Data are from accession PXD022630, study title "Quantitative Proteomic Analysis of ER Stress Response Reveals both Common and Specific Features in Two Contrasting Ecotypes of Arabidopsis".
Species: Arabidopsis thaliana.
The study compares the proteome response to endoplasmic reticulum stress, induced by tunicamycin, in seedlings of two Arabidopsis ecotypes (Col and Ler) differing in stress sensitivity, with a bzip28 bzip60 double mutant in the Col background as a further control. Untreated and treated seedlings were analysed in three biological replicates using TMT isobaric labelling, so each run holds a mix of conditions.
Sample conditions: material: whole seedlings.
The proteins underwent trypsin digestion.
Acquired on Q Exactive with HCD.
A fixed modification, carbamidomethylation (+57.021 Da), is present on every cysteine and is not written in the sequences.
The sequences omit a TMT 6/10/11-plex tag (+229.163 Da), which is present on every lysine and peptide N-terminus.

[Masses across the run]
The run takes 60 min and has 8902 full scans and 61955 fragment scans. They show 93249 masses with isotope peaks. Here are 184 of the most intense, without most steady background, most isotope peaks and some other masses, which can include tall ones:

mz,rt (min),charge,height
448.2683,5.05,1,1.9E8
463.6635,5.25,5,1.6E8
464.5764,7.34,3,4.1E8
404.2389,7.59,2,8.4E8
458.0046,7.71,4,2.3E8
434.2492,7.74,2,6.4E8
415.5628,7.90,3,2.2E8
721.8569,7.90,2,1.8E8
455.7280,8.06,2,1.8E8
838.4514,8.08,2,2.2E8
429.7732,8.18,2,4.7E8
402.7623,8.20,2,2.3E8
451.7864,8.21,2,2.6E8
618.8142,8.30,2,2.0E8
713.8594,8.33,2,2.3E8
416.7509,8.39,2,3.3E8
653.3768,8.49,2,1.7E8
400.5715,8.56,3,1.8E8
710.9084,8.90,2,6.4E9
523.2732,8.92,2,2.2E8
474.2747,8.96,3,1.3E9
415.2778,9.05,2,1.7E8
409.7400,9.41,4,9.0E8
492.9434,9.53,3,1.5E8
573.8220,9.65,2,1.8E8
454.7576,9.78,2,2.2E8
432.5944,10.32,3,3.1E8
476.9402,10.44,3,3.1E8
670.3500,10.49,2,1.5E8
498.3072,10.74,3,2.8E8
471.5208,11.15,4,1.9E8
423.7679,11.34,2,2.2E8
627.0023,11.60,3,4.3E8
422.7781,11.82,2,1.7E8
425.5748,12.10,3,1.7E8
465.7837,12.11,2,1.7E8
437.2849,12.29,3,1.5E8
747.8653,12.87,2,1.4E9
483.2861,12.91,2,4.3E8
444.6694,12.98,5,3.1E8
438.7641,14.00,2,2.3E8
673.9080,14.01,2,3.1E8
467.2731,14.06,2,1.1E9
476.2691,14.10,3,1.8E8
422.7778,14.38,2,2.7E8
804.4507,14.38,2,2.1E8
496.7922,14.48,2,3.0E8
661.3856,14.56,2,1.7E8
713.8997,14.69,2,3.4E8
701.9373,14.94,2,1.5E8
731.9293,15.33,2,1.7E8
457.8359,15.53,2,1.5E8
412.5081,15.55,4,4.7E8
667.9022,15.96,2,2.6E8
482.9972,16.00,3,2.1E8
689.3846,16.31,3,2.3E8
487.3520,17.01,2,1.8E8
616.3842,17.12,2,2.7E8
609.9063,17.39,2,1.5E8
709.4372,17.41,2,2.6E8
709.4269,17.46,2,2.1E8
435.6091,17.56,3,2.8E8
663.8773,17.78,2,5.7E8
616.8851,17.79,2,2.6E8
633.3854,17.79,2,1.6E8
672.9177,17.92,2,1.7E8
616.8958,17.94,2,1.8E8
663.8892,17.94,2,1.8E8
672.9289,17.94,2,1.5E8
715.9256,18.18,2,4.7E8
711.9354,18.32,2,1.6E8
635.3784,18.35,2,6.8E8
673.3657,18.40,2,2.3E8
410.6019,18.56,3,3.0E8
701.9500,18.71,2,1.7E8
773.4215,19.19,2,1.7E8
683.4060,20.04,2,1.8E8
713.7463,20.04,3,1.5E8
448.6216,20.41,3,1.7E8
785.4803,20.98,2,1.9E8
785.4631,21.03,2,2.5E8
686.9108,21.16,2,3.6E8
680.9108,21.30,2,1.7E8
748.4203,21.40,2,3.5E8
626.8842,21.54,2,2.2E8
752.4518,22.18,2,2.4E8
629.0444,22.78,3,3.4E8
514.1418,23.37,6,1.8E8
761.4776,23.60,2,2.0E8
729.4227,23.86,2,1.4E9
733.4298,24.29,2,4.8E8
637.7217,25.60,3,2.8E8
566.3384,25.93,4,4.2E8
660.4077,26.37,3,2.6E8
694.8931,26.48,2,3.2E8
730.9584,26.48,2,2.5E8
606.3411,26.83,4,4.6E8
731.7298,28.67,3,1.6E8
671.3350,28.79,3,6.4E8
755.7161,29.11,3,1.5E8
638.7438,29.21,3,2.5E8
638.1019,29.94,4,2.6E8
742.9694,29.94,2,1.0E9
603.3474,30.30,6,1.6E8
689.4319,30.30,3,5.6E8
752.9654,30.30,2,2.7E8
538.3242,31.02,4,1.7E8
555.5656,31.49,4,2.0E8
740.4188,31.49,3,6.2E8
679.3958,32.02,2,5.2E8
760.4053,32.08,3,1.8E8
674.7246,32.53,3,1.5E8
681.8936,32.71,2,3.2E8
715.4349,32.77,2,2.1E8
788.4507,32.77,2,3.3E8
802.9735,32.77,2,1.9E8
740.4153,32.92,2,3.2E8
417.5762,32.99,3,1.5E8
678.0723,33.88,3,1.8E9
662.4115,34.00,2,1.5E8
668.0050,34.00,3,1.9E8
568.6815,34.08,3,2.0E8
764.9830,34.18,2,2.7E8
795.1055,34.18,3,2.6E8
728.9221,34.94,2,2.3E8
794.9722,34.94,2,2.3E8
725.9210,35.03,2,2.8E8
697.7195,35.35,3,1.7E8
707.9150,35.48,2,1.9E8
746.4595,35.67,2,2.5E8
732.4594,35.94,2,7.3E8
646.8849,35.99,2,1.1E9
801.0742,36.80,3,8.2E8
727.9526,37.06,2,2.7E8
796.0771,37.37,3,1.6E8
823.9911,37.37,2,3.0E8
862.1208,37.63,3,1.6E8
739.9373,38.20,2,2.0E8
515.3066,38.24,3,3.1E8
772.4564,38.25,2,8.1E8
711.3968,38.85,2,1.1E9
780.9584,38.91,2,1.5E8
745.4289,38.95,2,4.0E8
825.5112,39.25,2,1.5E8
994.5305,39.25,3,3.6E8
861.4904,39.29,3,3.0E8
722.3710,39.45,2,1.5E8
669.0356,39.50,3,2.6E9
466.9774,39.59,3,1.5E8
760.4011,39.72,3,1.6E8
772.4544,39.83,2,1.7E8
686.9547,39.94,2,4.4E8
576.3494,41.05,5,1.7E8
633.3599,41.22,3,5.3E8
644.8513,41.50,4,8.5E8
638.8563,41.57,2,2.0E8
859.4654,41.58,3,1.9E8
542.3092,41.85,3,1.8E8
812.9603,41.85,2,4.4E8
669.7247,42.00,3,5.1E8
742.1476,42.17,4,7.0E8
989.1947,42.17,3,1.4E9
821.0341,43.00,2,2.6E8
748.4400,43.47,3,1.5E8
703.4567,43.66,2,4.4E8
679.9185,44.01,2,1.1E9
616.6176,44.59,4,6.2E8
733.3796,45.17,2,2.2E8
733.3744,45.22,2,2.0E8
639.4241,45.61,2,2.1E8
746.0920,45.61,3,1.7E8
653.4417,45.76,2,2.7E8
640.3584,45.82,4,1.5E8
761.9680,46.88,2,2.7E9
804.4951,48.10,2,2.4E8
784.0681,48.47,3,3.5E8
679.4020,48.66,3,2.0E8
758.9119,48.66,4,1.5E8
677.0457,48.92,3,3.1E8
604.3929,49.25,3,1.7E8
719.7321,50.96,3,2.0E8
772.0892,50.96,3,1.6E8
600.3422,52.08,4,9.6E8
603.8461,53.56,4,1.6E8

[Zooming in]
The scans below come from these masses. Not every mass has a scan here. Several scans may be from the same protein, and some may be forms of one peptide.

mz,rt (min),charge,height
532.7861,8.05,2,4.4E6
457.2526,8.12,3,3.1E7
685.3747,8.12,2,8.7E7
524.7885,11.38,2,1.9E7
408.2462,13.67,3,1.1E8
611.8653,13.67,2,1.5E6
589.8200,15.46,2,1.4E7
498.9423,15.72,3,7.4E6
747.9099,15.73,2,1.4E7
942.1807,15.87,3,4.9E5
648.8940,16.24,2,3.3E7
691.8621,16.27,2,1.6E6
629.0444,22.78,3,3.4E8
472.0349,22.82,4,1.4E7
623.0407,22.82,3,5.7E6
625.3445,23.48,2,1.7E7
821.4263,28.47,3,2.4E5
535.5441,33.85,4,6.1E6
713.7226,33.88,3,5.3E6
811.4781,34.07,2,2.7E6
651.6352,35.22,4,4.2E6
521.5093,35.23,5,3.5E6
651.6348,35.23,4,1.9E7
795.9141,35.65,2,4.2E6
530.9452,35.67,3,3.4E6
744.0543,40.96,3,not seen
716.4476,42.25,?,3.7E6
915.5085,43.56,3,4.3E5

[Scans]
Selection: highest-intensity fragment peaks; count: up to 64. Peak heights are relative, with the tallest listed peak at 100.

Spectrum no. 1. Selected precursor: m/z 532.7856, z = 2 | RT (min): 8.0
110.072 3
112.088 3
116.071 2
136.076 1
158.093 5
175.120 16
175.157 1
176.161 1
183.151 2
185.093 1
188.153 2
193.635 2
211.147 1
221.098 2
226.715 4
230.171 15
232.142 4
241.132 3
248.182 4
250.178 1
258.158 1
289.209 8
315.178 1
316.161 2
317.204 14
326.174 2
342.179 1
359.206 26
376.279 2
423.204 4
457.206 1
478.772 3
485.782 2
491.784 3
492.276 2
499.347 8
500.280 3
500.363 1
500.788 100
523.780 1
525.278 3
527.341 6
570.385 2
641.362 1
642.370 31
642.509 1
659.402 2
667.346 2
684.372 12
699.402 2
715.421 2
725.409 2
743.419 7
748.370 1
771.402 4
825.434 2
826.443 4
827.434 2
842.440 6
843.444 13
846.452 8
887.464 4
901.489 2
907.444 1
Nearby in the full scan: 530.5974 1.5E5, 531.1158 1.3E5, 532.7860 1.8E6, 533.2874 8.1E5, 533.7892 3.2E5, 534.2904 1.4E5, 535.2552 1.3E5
Interpretation: SPIDTM[Oxidation]R
Confidence: fairly confident, 90%
From: Hydroxyacylglutathione hydrolase cytoplasmic (GLX2-2, O24496)
Explained peaks:
ion	m/z
imm(R-NH3)	112.088
y1-NH3	158.093
y1	175.120
tag ion	230.171
y2-CH4SO	258.158
a1	289.209
b1	317.204
int PID	326.174
y3-CH4SO	359.206
y3	423.204
a3	499.347
precursor-CH4SO 2+	500.788
precursor-H2O 2+	523.780
b3	527.341
b4	642.370
y6-CH4SO	684.372
a5	715.421
b5-H2O	725.409
b5	743.419
y6	748.370

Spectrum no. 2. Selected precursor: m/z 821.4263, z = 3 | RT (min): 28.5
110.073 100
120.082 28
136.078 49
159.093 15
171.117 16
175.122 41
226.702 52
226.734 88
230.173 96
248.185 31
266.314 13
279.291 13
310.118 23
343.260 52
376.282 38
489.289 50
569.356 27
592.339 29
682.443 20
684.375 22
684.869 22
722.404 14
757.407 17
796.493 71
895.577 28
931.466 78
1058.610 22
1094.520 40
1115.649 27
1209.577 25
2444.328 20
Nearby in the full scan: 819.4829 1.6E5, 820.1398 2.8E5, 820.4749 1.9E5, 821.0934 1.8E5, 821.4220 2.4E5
Interpretation: LPELNVYGHDYPTEDGSAVR via the M+1 peak
Confidence: confident, 99%
From: Bifunctional UDP-glucose 4-epimerase and UDP-xylose 4-epimerase 1 (UGE1, Q42605)
Explained peaks:
ion	m/z
imm(H)	110.073
imm(Y)	136.078
int AV	171.117
y1	175.122
tag ion	230.173
int GHD	310.118
b1	343.260
y5	489.289
b3	569.356
b4	682.443
b10 2+	684.375
b10 2+ isotope	684.869
b11-NH3 2+	757.407
b5	796.493
b6	895.577
y9	931.466
b7	1058.610
y10	1094.520
b8	1115.649
y11	1209.577

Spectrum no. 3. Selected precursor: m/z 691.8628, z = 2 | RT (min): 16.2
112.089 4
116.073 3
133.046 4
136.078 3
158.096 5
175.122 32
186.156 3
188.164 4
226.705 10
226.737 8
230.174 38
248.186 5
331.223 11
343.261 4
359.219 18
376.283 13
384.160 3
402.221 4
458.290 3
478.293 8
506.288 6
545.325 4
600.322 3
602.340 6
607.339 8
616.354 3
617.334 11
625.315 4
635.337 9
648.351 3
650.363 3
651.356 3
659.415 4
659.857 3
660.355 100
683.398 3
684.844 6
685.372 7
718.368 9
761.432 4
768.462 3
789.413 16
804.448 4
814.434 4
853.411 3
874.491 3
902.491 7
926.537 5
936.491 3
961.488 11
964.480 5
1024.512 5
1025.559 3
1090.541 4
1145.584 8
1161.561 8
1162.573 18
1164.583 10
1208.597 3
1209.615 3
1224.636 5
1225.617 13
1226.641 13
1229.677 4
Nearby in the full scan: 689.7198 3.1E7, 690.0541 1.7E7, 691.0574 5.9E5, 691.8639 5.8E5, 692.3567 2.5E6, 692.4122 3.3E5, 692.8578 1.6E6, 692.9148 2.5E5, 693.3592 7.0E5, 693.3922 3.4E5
Interpretation: EGSSTLCPFR
Confidence: fairly confident, 85%
From: Uncharacterized protein At2g22400 (At2g22400, Q9SJZ4)
Explained peaks:
ion	m/z
imm(R-NH3)	112.089
imm(C(cam))	133.046
y1-NH3	158.096
y1	175.122
tag ion	230.174
a1	331.223
b1	359.219
y3-NH3	402.221
b6	804.448
a7	936.491
b7	964.480
y9	1024.512
b9	1208.597
b9 isotope	1209.615
Probable co-eluting peptide: EVSASGFTK [z=2] - y1 376.283, b2 458.290, b3 545.325, b4 616.354, y5 768.462, y7 926.537

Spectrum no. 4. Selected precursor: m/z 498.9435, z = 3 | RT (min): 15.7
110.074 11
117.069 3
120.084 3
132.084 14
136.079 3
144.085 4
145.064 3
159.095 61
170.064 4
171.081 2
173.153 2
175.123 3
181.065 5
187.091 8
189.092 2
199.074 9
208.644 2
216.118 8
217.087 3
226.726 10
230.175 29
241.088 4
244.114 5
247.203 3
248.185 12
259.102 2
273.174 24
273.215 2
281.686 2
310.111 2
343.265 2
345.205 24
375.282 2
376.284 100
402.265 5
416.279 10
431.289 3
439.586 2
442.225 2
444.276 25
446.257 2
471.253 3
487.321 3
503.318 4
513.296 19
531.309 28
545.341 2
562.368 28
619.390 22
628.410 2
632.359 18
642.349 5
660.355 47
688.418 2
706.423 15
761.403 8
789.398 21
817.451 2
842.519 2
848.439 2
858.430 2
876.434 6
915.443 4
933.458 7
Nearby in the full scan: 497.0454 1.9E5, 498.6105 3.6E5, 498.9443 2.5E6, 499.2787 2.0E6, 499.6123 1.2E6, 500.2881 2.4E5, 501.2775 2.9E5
Interpretation: DVSEESGWK
Confidence: confident, 99%
From: Transmembrane 9 superfamily member 1 (TMN1, Q940G0)
Explained peaks:
ion	m/z
int SG-CO	117.069
int SG	145.064
imm(W)	159.095
int SE-CO	189.092
int SE-H2O	199.074
int GW-CO	216.118
int SE	217.087
tag ion	230.175
int EE-H2O	241.088
int GW	244.114
int EE	259.102
y2-NH3 2+	273.174
y2 2+	281.686
b1	345.205
y1	376.284
a2	416.279
b2	444.276
a3	503.318
b3-H2O	513.296
b3	531.309
y2-NH3	545.341
y2	562.368
y3	619.390
a4	632.359
b4-H2O	642.349
b4	660.355
y4-H2O	688.418
y4	706.423
a5	761.403
b5	789.398
y5-H2O	817.451
a6	848.439
b6-H2O	858.430
b6	876.434
b7-H2O	915.443
b7	933.458

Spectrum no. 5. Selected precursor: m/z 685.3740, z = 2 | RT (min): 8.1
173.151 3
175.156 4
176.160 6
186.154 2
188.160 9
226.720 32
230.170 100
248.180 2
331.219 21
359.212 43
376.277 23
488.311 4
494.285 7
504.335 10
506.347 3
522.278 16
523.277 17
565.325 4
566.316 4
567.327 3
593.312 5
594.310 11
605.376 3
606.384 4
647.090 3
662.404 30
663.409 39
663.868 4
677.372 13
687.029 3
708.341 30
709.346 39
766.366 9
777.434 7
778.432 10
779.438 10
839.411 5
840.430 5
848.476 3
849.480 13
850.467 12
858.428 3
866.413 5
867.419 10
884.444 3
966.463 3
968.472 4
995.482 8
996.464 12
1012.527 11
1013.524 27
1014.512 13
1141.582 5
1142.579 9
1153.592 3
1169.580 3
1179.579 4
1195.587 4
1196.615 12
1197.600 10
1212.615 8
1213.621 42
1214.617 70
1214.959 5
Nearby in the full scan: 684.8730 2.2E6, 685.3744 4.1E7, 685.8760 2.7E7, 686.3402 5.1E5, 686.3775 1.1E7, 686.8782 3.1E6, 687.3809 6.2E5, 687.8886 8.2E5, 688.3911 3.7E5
Interpretation: EYADGTQK
Confidence: fairly confident, 90%
From: Peroxidase 32 (PER32, Q9LHB9)
Explained peaks:
ion	m/z
tag ion	230.170
a1	331.219
b1	359.212
y1	376.277
a2	494.285
y2	504.335
b2	522.278
a3	565.325
b3	593.312
y3	605.376
y4	662.404
b4	708.341
y5	777.434
y6	848.476
b6	866.413

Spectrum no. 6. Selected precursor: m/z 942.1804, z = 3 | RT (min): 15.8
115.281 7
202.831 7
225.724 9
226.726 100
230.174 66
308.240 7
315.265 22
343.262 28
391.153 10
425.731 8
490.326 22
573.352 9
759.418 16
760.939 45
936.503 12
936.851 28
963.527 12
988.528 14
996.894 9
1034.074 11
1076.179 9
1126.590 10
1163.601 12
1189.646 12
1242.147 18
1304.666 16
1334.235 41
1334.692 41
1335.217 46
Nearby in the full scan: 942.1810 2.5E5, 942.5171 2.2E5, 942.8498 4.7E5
Interpretation: ITEGESITEDKEANSSNAGGK
Confidence: fairly confident, 90%
From: Uncharacterized protein At2g22400 (At2g22400, Q9SJZ4)
Explained peaks:
ion	m/z
tag ion	230.174
a1	315.265
b1	343.262
y3	490.326
b3	573.352
b5	759.418
y11 2+	760.939
precursor-NH3 3+	936.503
precursor-NH3 3+ isotope	936.851
y8	963.527
b14 2+	988.528
y18 2+	1126.590
y10	1163.601
b9	1189.646
b10	1304.666

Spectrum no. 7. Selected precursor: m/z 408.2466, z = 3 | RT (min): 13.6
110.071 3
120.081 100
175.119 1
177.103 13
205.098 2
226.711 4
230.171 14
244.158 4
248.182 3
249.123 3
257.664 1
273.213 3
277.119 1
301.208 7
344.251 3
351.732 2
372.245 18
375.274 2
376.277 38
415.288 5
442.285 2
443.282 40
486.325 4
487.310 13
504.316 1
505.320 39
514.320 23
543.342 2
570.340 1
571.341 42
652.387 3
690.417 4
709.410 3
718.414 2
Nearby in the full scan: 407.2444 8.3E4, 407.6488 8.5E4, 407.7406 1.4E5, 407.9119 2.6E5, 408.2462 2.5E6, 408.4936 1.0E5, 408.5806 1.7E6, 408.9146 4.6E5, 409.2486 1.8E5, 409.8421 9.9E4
Interpretation: AAAAGFEK
Confidence: confident, 99%
From: Photosystem II CP43 reaction center protein (psbC, P56778)
Explained peaks:
ion	m/z
imm(F)	120.081
int GF-CO	177.103
int GF	205.098
tag ion	230.171
y2-H2O 2+	244.158
int FE-CO	249.123
a1	273.213
int FE	277.119
b1	301.208
a2	344.251
b2	372.245
y1	376.277
a3	415.288
b3	443.282
a4	486.325
y2-H2O	487.310
y2	505.320
b4	514.320
a5	543.342
b5	571.341
y3	652.387
a6	690.417
y4	709.410
b6	718.414

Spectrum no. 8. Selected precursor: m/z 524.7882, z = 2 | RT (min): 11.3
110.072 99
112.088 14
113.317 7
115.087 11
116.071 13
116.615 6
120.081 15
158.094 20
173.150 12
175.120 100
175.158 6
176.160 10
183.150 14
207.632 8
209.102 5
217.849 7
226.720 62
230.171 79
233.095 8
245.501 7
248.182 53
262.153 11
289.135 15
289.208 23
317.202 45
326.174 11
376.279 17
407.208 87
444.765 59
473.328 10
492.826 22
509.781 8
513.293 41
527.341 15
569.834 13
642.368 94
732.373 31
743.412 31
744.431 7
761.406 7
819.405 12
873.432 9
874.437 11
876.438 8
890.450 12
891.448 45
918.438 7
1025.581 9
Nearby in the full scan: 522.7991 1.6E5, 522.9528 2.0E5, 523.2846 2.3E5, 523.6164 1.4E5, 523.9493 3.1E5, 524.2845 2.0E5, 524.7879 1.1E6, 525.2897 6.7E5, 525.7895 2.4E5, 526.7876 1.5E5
Relative to scan 1, this peptide measures about 15.99 Da lighter. The peaks in common include scan 1's b1, b3, b4, b5 and y1. Shifted by that mass: that scan's y3 to 407.208, y6 to 732.373.
Interpretation: SPIDTMR
Confidence: fairly confident, 90%
From: Hydroxyacylglutathione hydrolase cytoplasmic (GLX2-2, O24496)
Explained peaks:
ion	m/z
imm(R-NH3)	112.088
y1-NH3	158.094
y1	175.120
tag ion	230.171
y2-NH3	289.135
a1	289.208
b1	317.202
int PID	326.174
y3	407.208
b3	527.341
b4	642.368
y6	732.373
b5	743.412

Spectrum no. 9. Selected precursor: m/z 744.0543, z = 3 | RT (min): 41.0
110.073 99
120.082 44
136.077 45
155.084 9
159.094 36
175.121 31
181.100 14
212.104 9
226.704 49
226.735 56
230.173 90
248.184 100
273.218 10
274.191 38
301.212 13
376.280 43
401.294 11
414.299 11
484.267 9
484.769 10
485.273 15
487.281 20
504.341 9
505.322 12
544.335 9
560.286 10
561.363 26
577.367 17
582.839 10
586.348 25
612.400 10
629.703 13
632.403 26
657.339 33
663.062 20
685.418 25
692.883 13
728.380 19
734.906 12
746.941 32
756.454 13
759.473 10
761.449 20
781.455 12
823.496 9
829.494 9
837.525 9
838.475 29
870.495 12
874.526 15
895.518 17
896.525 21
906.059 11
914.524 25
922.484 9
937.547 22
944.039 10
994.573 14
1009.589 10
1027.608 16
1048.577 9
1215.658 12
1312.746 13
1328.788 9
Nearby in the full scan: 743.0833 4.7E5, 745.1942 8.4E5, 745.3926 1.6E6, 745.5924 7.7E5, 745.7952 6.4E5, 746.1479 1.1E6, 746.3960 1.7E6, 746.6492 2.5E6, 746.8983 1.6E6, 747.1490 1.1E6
Interpretation: ALYFGGVYDTWAPGGGDVR
Confidence: confident, 99%
From: Photosystem II CP43 reaction center protein (psbC, P56778)
Explained peaks:
ion	m/z
imm(F)	120.082
imm(Y)	136.077
imm(W)	159.094
y1	175.121
int PGG	212.104
tag ion	230.173
a1	273.218
y2	274.191
b1	301.212
b2	414.299
y6	560.286
b3	577.367
y7	657.339
y8	728.380
b5	781.455
b6	838.475
b7	937.547

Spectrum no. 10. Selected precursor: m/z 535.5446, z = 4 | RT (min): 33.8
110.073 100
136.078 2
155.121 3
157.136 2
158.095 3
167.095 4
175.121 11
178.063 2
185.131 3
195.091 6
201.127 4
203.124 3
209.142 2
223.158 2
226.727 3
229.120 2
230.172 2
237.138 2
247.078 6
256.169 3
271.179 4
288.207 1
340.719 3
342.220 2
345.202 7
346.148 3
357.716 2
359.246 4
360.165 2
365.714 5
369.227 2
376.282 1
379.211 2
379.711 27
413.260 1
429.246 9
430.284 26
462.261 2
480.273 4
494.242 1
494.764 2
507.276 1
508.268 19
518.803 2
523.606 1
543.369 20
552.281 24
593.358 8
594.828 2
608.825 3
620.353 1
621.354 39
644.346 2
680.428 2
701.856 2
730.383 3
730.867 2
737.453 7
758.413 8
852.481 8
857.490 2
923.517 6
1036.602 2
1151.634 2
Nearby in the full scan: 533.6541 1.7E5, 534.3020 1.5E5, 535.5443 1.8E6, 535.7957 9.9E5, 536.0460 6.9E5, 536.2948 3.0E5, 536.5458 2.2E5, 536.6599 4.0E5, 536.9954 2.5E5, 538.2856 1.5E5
Interpretation: DYIHVMDLADGHIAALR
Confidence: confident, 99%
From: Bifunctional UDP-glucose 4-epimerase and UDP-xylose 4-epimerase 1 (UGE1, Q42605) (or a close relative)
Explained peaks:
ion	m/z
imm(H)	110.073
imm(Y)	136.078
int LA-CO	157.136
y1-NH3	158.095
int GH-CO	167.095
y1	175.121
int LA	185.131
int GH	195.091
int DL-CO	201.127
int HV-CO	209.142
int DL	229.120
tag ion	230.172
int HV	237.138
int MD	247.078
int IAA	256.169
y2-NH3	271.179
y2	288.207
y6 2+	340.719
y3-NH3	342.220
b1	345.202
int VMD	346.148
y3	359.246
int MDL	360.165
y7 2+	369.227
int GHIA	379.211
b4 2+	379.711
y4-NH3	413.260
b5 2+	429.246
y4	430.284
y9 2+	462.261
a2	480.273
b6 2+	494.764
b2	508.268
y10 2+	518.803
y5	543.369
b7 2+	552.281
a3	593.358
b8 2+	608.825
b3	621.354
b9 2+	644.346
y6	680.428
b10 2+	701.856
y7	737.453
b4	758.413
y8	852.481
b5	857.490
y9	923.517
y10	1036.602
y11	1151.634

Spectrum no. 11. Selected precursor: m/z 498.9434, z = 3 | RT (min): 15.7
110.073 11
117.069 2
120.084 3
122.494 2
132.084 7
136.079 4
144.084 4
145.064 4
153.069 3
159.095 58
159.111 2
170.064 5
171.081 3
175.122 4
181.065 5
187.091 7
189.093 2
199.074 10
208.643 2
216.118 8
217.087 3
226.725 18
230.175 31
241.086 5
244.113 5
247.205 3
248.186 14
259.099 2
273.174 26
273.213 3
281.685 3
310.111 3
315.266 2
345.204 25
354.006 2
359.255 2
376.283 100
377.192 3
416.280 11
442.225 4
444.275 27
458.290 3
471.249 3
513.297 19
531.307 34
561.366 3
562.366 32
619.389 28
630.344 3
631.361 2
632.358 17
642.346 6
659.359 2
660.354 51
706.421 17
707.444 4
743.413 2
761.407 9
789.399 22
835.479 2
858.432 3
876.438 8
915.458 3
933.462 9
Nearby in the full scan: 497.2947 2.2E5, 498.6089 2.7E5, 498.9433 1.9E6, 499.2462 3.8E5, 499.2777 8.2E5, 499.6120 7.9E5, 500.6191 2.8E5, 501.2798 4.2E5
The same precursor as scan 4 and at about the same time. Shared peaks include that scan's b5, b6, b7, y1, y2, y2 2+, y3 and y4.
Interpretation: DVSEESGWK
Confidence: confident, 99%
From: Transmembrane 9 superfamily member 1 (TMN1, Q940G0)
Explained peaks:
ion	m/z
int SG-CO	117.069
int SG	145.064
imm(W)	159.095
int SE-CO	189.093
int SE-H2O	199.074
int GW-CO	216.118
int SE	217.087
tag ion	230.175
int EE-H2O	241.086
int GW	244.113
int EE	259.099
y2-NH3 2+	273.174
y2 2+	281.685
b1	345.204
y1-NH3	359.255
y1	376.283
a2	416.280
b2	444.275
b3-H2O	513.297
b3	531.307
y2	562.366
y3	619.389
a4	632.358
b4-H2O	642.346
b4	660.354
y4	706.421
a5	761.407
b5	789.399
b6	876.438
b7	933.462

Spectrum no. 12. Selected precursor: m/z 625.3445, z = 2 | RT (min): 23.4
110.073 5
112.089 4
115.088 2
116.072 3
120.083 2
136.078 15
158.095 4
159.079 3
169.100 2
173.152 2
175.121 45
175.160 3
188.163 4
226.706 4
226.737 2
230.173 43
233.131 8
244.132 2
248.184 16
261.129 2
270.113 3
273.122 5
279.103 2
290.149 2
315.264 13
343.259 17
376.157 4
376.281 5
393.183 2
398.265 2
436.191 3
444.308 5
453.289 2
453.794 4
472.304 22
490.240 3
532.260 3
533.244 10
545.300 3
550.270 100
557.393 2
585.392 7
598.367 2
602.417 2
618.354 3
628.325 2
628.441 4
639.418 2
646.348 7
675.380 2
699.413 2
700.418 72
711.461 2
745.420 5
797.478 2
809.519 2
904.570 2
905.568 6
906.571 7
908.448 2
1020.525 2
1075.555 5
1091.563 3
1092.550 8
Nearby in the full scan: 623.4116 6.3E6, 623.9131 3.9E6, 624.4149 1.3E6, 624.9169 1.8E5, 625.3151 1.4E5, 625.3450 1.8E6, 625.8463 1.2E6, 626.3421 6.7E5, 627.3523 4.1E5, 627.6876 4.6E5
Interpretation: LEIDPYDR
Confidence: confident, 99%
From: Photosystem I assembly protein Ycf3 (ycf3, P61843)
Explained peaks:
ion	m/z
imm(R-NH3)	112.089
imm(Y)	136.078
y1-NH3	158.095
y1	175.121
tag ion	230.173
int PY-CO	233.131
int PY	261.129
y2-NH3	273.122
int YD	279.103
y2	290.149
a1	315.264
b1	343.259
int DPY	376.157
y3-NH3	436.191
a2	444.308
b2	472.304
y4-H2O	532.260
y4-NH3	533.244
y4	550.270
a3	557.393
b3	585.392
b4	700.418
b5	797.478

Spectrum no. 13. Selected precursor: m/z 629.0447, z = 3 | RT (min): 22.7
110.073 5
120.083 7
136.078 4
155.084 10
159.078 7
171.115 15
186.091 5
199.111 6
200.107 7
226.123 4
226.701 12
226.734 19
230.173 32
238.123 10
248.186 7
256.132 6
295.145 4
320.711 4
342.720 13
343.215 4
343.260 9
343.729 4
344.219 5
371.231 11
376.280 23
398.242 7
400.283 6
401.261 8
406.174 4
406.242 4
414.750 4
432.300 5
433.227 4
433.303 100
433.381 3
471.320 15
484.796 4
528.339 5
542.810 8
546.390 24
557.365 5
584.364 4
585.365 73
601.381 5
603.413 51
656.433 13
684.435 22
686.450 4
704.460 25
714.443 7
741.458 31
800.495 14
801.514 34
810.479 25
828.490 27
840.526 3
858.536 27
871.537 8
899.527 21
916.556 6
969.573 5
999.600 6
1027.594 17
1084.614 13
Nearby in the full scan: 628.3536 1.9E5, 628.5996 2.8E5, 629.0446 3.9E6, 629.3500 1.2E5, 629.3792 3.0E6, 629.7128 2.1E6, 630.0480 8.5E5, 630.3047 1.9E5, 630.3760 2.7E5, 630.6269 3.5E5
Interpretation: LGANVGSAQGPTGLGK
Confidence: confident, 99%
From: Photosystem II CP43 reaction center protein (psbC, P56778)
Explained peaks:
ion	m/z
int GP	155.084
int SA	159.078
int GL	171.115
int AN	186.091
int PT	199.111
int AQ	200.107
tag ion	230.173
int GPT-H2O	238.123
int GPT	256.132
b1	343.260
y5-H2O 2+	343.729
y5-NH3 2+	344.219
y1	376.280
b2	400.283
y6 2+	401.261
y2	433.303
b3	471.320
y8-H2O 2+	484.796
y3	546.390
a4	557.365
b4	585.365
y4	603.413
a5	656.433
b5	684.435
y5-H2O	686.450
y5	704.460
b6	741.458
a7	800.495
y6	801.514
b7-H2O	810.479
b7	828.490
y7-H2O	840.526
y7	858.536
a8	871.537
b8	899.527
y8-NH3	969.573
a9	999.600
b9	1027.594
b10	1084.614

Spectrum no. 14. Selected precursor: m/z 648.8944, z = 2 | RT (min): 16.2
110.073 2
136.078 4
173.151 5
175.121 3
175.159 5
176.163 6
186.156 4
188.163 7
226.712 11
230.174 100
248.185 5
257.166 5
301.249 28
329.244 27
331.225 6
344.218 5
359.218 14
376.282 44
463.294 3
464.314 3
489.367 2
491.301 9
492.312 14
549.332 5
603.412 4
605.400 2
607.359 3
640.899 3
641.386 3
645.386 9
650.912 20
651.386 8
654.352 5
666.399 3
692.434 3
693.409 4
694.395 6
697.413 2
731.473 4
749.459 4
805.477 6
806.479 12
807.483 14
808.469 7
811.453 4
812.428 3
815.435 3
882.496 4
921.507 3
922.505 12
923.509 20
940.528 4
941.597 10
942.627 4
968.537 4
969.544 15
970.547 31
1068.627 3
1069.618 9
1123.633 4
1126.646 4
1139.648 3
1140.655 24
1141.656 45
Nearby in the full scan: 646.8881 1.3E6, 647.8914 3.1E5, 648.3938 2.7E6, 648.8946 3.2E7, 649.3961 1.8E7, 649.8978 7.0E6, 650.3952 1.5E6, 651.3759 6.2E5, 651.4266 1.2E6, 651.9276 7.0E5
Interpretation: VYGGSLDK
Confidence: confident, 99%
From: Hydroxyacylglutathione hydrolase cytoplasmic (GLX2-2, O24496)
Explained peaks:
ion	m/z
imm(Y)	136.078
tag ion	230.174
a1	301.249
b1	329.244
y1	376.282
a2	464.314
y2	491.301
b2	492.312
b3	549.332
y6	805.477
b6	806.479
b7	921.507
y7	968.537

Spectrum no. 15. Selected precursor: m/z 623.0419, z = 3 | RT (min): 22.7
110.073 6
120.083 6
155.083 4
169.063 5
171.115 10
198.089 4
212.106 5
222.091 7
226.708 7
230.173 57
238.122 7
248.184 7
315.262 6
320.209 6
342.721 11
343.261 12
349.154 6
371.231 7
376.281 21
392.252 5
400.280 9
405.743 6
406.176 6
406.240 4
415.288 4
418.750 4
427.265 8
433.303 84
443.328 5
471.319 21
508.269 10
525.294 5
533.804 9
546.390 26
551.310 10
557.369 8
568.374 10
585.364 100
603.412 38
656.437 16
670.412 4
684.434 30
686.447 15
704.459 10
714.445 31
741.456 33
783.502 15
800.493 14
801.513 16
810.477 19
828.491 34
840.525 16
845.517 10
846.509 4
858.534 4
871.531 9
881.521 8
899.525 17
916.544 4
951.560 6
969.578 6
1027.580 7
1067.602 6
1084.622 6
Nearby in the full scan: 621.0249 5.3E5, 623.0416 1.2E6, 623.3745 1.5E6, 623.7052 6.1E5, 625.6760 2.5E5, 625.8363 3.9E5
Interpretation: no peptide assigned

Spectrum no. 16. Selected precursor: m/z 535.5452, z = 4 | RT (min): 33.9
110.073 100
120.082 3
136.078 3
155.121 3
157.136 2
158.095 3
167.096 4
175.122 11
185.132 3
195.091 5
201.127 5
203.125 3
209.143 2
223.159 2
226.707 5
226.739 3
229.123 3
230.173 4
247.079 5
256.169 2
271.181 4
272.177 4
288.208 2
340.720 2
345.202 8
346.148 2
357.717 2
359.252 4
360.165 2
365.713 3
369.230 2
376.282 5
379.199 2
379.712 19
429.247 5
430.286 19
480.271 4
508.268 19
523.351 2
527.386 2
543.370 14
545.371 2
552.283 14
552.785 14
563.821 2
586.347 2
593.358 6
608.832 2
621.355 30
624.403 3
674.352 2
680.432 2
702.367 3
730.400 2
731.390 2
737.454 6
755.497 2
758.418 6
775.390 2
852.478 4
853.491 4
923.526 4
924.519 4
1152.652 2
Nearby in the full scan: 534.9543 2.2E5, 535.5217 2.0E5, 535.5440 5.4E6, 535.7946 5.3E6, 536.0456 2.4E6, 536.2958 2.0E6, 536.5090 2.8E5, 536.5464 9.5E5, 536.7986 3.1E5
Same precursor as scan 10 and at about the same time. Shared peaks include scan 10's y4, y5, y6, y6 2+, y7, y7 2+, y8 and y9.
Interpretation: DYIHVMDLADGHIAALR
Confidence: confident, 99%
From: Bifunctional UDP-glucose 4-epimerase and UDP-xylose 4-epimerase 1 (UGE1, Q42605) (or a close relative)
Explained peaks:
ion	m/z
imm(H)	110.073
imm(Y)	136.078
int LA-CO	157.136
y1-NH3	158.095
int GH-CO	167.096
y1	175.122
int LA	185.132
int GH	195.091
int DL-CO	201.127
int DL	229.123
tag ion	230.173
int MD	247.079
int IAA	256.169
y2-NH3	271.181
y2	288.208
y6 2+	340.720
b1	345.202
int VMD	346.148
int MDL	360.165
y7 2+	369.230
b4 2+	379.712
b5 2+	429.247
y4	430.286
a2	480.271
b2	508.268
y5	543.370
b7 2+	552.283
b7 2+ isotope	552.785
a3	593.358
b8 2+	608.832
b3	621.355
y6	680.432
y7	737.454
b4	758.418
y8	852.478
y8 isotope	853.491
y9	923.526

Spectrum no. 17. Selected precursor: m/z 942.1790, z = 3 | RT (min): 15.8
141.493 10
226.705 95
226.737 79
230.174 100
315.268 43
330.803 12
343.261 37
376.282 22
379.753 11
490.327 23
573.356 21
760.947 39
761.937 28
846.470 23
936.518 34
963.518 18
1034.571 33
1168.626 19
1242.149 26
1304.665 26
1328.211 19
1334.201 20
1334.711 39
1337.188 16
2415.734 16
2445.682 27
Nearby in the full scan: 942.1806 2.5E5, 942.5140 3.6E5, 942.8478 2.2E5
The same precursor as scan 6 and at about the same time. Recurring here: that scan's b1, b3, b10, y3, y8 and y11 2+.
Interpretation: ITEGESITEDKEANSSNAGGK
Confidence: fairly confident, 90%
From: Uncharacterized protein At2g22400 (At2g22400, Q9SJZ4)
Explained peaks:
ion	m/z
tag ion	230.174
a1	315.268
b1	343.261
y1	376.282
y3	490.327
b3	573.356
y11 2+	760.947
b6	846.470
precursor-NH3 3+	936.518
y8	963.518
y9	1034.571
b10	1304.665

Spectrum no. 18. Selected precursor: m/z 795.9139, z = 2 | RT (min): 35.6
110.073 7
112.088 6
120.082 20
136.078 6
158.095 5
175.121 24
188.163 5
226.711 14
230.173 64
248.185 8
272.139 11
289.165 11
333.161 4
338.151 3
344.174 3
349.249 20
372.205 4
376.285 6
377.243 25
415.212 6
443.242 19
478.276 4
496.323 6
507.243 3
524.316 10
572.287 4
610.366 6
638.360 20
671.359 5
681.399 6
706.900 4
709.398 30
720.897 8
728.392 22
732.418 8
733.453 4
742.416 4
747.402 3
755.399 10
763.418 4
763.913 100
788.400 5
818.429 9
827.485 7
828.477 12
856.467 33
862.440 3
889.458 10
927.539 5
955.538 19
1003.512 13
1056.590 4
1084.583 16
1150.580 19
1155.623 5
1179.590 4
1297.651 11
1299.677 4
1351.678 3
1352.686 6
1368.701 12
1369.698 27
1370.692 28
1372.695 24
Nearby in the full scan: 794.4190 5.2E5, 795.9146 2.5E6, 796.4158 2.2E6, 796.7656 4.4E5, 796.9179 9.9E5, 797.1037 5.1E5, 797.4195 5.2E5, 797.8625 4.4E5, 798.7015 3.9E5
Interpretation: FFNAFVEAM[Oxidation]NR
Confidence: confident, 99%
From: Peroxidase 32 (PER32, Q9LHB9) (or a close relative)
Explained peaks:
ion	m/z
imm(R-NH3)	112.088
imm(F)	120.082
y1-NH3	158.095
y1	175.121
tag ion	230.173
y2-NH3	272.139
y2	289.165
int FNA	333.161
a1	349.249
y3-CH4SO	372.205
b1	377.243
y4-CH4SO	443.242
a2	496.323
y4	507.243
b2	524.316
y5-CH4SO	572.287
a3	610.366
b3	638.360
y6-CH4SO	671.359
a4	681.399
b4	709.398
precursor-CH4SO 2+	763.913
y7-CH4SO	818.429
a5	828.477
b5	856.467
y8-CH4SO	889.458
a6	927.539
b6	955.538
y9-CH4SO	1003.512
a7	1056.590
b7	1084.583
y10-CH4SO	1150.580
b8	1155.623
b10-CH4SO	1352.686

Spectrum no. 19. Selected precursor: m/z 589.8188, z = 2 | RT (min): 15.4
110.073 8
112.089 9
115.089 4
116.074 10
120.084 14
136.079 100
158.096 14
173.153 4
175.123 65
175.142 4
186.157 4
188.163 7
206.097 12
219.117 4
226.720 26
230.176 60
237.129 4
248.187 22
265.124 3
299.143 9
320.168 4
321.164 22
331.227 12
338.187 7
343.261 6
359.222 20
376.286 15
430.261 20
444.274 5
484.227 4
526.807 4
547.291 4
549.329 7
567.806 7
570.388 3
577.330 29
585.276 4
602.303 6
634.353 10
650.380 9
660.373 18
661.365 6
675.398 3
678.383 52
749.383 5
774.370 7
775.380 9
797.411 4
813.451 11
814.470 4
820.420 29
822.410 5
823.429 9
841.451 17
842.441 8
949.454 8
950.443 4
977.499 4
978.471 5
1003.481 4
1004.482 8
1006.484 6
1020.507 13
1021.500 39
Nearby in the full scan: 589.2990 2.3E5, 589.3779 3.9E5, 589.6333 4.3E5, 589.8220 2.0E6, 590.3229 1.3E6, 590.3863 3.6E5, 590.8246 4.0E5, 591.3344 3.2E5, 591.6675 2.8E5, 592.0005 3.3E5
Interpretation: EAFTYYR
Confidence: confident, 99%
From: Photosystem I assembly protein Ycf3 (ycf3, P61843)
Explained peaks:
ion	m/z
imm(R-NH3)	112.089
imm(F)	120.084
imm(Y)	136.079
y1-NH3	158.096
y1	175.123
int AF	219.117
tag ion	230.176
int TY-CO	237.129
int TY	265.124
int AFT	320.168
y2-NH3	321.164
a1	331.227
y2	338.187
b1	359.222
b2	430.261
y3-NH3	484.227
b3	577.330
y4-NH3	585.276
y4	602.303
a4	650.380
b4-H2O	660.373
b4-H2O isotope	661.365
b4	678.383
y5	749.383
a5	813.451
y6	820.420
b5	841.451
b5 isotope	842.441

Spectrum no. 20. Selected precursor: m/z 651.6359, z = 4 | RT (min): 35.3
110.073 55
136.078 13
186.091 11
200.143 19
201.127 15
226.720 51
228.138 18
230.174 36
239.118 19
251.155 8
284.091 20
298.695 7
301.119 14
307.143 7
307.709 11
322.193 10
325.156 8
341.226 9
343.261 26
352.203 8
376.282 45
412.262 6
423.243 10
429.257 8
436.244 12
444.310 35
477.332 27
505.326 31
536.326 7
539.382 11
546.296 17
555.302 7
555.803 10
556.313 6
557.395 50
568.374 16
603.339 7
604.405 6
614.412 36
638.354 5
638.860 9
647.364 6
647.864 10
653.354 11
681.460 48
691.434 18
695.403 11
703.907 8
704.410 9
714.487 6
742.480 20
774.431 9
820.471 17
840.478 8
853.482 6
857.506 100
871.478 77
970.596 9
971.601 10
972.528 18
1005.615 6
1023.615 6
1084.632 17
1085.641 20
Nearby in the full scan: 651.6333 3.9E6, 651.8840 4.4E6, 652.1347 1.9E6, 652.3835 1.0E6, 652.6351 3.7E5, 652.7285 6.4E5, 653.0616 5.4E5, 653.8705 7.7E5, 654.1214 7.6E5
Interpretation: LTLGQDINILALHTPCHTK
Confidence: confident, 99%
From: Hydroxyacylglutathione hydrolase cytoplasmic (GLX2-2, O24496)
Explained peaks:
ion	m/z
imm(H)	110.073
int GQ	186.091
int IN-CO	200.143
int IN	228.138
tag ion	230.174
int HT	239.118
int LH	251.155
y3-H2O 2+	298.695
int GQD	301.119
int ALH	322.193
int INI	341.226
b1	343.261
int LHT	352.203
y1	376.282
int NILA	412.262
int ALHT	423.243
y5 2+	436.244
b2	444.310
y2	477.332
b3-H2O	539.382
y7-H2O 2+	546.296
y7 2+	555.302
y7 2+ isotope	555.803
y7 2+ 2nd isotope	556.313
b3	557.395
b4	614.412
y9-H2O 2+	638.354
y9 2+	647.364
y10 2+	703.907
y10 2+ isotope	704.410
a5	714.487
b5	742.480
y4	774.431
b6-NH3	840.478
b6	857.506
y5	871.478
b7	970.596
b7 isotope	971.601
y6	972.528
b8	1084.632
b8 isotope	1085.641

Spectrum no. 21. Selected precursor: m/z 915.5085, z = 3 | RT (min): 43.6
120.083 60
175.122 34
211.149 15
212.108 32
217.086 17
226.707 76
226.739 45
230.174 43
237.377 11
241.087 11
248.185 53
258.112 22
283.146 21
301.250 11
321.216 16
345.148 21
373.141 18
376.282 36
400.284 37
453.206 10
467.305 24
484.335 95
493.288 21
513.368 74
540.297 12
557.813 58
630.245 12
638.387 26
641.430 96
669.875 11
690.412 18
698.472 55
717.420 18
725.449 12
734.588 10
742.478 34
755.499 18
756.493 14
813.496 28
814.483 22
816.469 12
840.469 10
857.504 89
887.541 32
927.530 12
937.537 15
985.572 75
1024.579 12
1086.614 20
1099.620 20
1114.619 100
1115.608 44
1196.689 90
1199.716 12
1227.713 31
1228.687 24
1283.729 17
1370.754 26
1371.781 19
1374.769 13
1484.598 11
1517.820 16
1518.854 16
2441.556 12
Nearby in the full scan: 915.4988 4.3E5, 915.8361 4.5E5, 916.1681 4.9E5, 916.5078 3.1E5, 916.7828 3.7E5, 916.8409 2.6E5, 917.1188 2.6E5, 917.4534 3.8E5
Interpretation: GLIQTDQELFSSPNATDTIPLVR
Confidence: confident, 99%
From: Peroxidase 32 (PER32, Q9LHB9)
Explained peaks:
ion	m/z
imm(F)	120.083
y1	175.122
int IP	211.149
int PN	212.108
int TD	217.086
tag ion	230.174
int QE	258.112
int PNA	283.146
int QTD	345.148
int DQE	373.141
b2	400.284
y4-NH3	467.305
y4	484.335
y9 2+	493.288
b3	513.368
b4	641.430
y6	698.472
b5-NH3	725.449
b5	742.478
y7	813.496
b6-NH3	840.469
b6	857.504
b7	985.572
a8	1086.614
y10	1099.620
b8	1114.619
b8 isotope	1115.608
y11	1196.689
a9	1199.716
b9	1227.713
y12	1283.729
y13	1370.754
b10	1374.769
y14	1517.820

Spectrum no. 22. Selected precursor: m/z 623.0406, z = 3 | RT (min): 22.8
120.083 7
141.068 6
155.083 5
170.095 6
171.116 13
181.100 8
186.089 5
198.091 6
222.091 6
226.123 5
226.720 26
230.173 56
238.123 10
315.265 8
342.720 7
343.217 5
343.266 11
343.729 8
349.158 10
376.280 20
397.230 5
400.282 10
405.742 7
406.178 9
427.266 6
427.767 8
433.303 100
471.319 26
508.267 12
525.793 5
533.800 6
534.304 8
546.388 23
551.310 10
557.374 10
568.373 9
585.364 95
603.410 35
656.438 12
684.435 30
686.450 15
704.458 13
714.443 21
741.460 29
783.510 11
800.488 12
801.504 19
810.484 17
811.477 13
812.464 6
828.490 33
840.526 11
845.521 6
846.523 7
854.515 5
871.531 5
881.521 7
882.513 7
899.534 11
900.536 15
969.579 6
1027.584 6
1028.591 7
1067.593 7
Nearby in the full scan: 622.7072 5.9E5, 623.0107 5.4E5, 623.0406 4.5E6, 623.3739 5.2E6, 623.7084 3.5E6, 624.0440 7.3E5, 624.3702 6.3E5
Interpretation: unassigned

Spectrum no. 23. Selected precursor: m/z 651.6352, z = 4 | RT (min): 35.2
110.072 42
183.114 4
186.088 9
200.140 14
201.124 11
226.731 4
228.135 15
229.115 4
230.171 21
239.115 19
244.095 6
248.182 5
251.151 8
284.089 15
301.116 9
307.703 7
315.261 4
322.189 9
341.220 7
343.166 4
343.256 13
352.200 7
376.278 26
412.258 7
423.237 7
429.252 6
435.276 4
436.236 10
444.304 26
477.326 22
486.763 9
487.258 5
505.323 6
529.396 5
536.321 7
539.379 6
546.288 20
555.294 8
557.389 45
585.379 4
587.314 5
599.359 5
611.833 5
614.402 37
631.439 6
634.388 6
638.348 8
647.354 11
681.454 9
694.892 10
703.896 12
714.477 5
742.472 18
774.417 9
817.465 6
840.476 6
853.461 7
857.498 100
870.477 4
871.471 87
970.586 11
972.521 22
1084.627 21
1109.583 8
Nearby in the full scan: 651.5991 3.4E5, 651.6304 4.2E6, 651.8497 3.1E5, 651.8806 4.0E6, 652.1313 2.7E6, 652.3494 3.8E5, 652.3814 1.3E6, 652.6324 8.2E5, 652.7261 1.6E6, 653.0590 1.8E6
Same precursor as scan 20 and at about the same time. Shared peaks include scan 20's y2, y4, y5, y5 2+, y6, y7 2+, y9 2+ and y10 2+.
Interpretation: LTLGQDINILALHTPCHTK
Confidence: confident, 99%
From: Hydroxyacylglutathione hydrolase cytoplasmic (GLX2-2, O24496)
Explained peaks:
ion	m/z
imm(H)	110.072
int GQ	186.088
int IN-CO	200.140
int DI-CO	201.124
int IN	228.135
int DI	229.115
tag ion	230.171
int HT	239.115
int QD	244.095
int LH	251.151
int GQD	301.116
a1	315.261
int ALH	322.189
int INI	341.220
int DIN	343.166
b1	343.256
int LHT	352.200
y1	376.278
int NILA	412.258
int ALHT	423.237
int LALH	435.276
y5 2+	436.236
b2	444.304
y2	477.326
y6 2+	486.763
y6 2+ isotope	487.258
a3	529.396
b3-H2O	539.379
y7-H2O 2+	546.288
y7 2+	555.294
b3	557.389
y8 2+	611.833
y9-H2O 2+	638.348
y9 2+	647.354
y10-H2O 2+	694.892
y10 2+	703.896
a5	714.477
b5	742.472
y4	774.417
y12 2+	817.465
b6-NH3	840.476
y5-H2O	853.461
b6	857.498
y5	871.471
b7	970.586
y6	972.521
b8	1084.627
y7	1109.583

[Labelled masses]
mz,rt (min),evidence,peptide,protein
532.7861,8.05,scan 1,SPIDTM[Oxidation]R,GLX2-2
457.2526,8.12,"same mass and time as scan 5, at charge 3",EYADGTQK,PER32
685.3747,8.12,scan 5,EYADGTQK,PER32
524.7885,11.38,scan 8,SPIDTMR,GLX2-2
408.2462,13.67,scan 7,AAAAGFEK,psbC
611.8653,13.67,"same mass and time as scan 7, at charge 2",AAAAGFEK,psbC
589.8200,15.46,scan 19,EAFTYYR,ycf3
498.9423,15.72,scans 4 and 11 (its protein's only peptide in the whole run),DVSEESGWK,TMN1 (rests on one peptide)
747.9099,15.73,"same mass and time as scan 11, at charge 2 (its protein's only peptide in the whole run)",DVSEESGWK,TMN1 (rests on one peptide)
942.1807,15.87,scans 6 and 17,ITEGESITEDKEANSSNAGGK,Uncharacterized protein At2g22400 (Q9SJZ4)
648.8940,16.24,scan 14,VYGGSLDK,GLX2-2
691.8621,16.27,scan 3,EGSSTLCPFR,Uncharacterized protein At2g22400 (Q9SJZ4)
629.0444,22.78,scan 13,LGANVGSAQGPTGLGK,psbC
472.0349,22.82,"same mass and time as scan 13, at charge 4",LGANVGSAQGPTGLGK,psbC
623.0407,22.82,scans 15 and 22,unknown,-
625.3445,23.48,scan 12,LEIDPYDR,ycf3
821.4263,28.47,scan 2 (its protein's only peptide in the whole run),LPELNVYGHDYPTEDGSAVR via the M+1 peak,UGE1 (rests on one peptide)
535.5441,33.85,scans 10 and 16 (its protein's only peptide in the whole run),DYIHVMDLADGHIAALR,UGE1 (or a close relative) (rests on one peptide)
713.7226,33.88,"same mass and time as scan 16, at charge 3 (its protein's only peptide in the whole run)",DYIHVMDLADGHIAALR,UGE1 (or a close relative) (rests on one peptide)
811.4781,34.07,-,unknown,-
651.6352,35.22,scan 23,LTLGQDINILALHTPCHTK,GLX2-2
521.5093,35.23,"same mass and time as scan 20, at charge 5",LTLGQDINILALHTPCHTK,GLX2-2
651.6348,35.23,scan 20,LTLGQDINILALHTPCHTK,GLX2-2
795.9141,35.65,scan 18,FFNAFVEAM[Oxidation]NR,PER32 (or a close relative)
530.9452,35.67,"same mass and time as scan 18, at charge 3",FFNAFVEAM[Oxidation]NR,PER32 (or a close relative)
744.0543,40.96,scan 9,ALYFGGVYDTWAPGGGDVR,psbC
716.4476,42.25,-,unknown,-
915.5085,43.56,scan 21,GLIQTDQELFSSPNATDTIPLVR,PER32

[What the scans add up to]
- Scans 1, 8, 14, 20 and 23: 3 peptides of Hydroxyacylglutathione hydrolase cytoplasmic (GLX2-2, O24496). These scans cover residues 75-82, 96-114 and 241-247 of its 258 residues.
- Scans 2, 10 and 16: 2 peptides of Bifunctional UDP-glucose 4-epimerase and UDP-xylose 4-epimerase 1 (UGE1, Q42605). These scans cover residues 221-257 of its 351 residues. 1 of the peptides could also come from a close relative.
- Scans 3, 6 and 17: 2 peptides of Uncharacterized protein At2g22400 (At2g22400, Q9SJZ4). These scans cover residues 574-594 and 689-698 of its 837 residues.
- Scans 5, 18 and 21: 3 peptides of Peroxidase 32 (PER32, Q9LHB9). These scans cover residues 271-312 of its 352 residues. 1 of the peptides could also come from a close relative.
- Scans 7, 9 and 13: 3 peptides of Photosystem II CP43 reaction center protein (psbC, P56778). These scans cover residues 179-197, 324-339 and 450-457 of its 473 residues.
- Scans 12 and 19: 2 peptides of Photosystem I assembly protein Ycf3 (ycf3, P61843). These scans cover residues 34-40 and 64-71 of its 168 residues.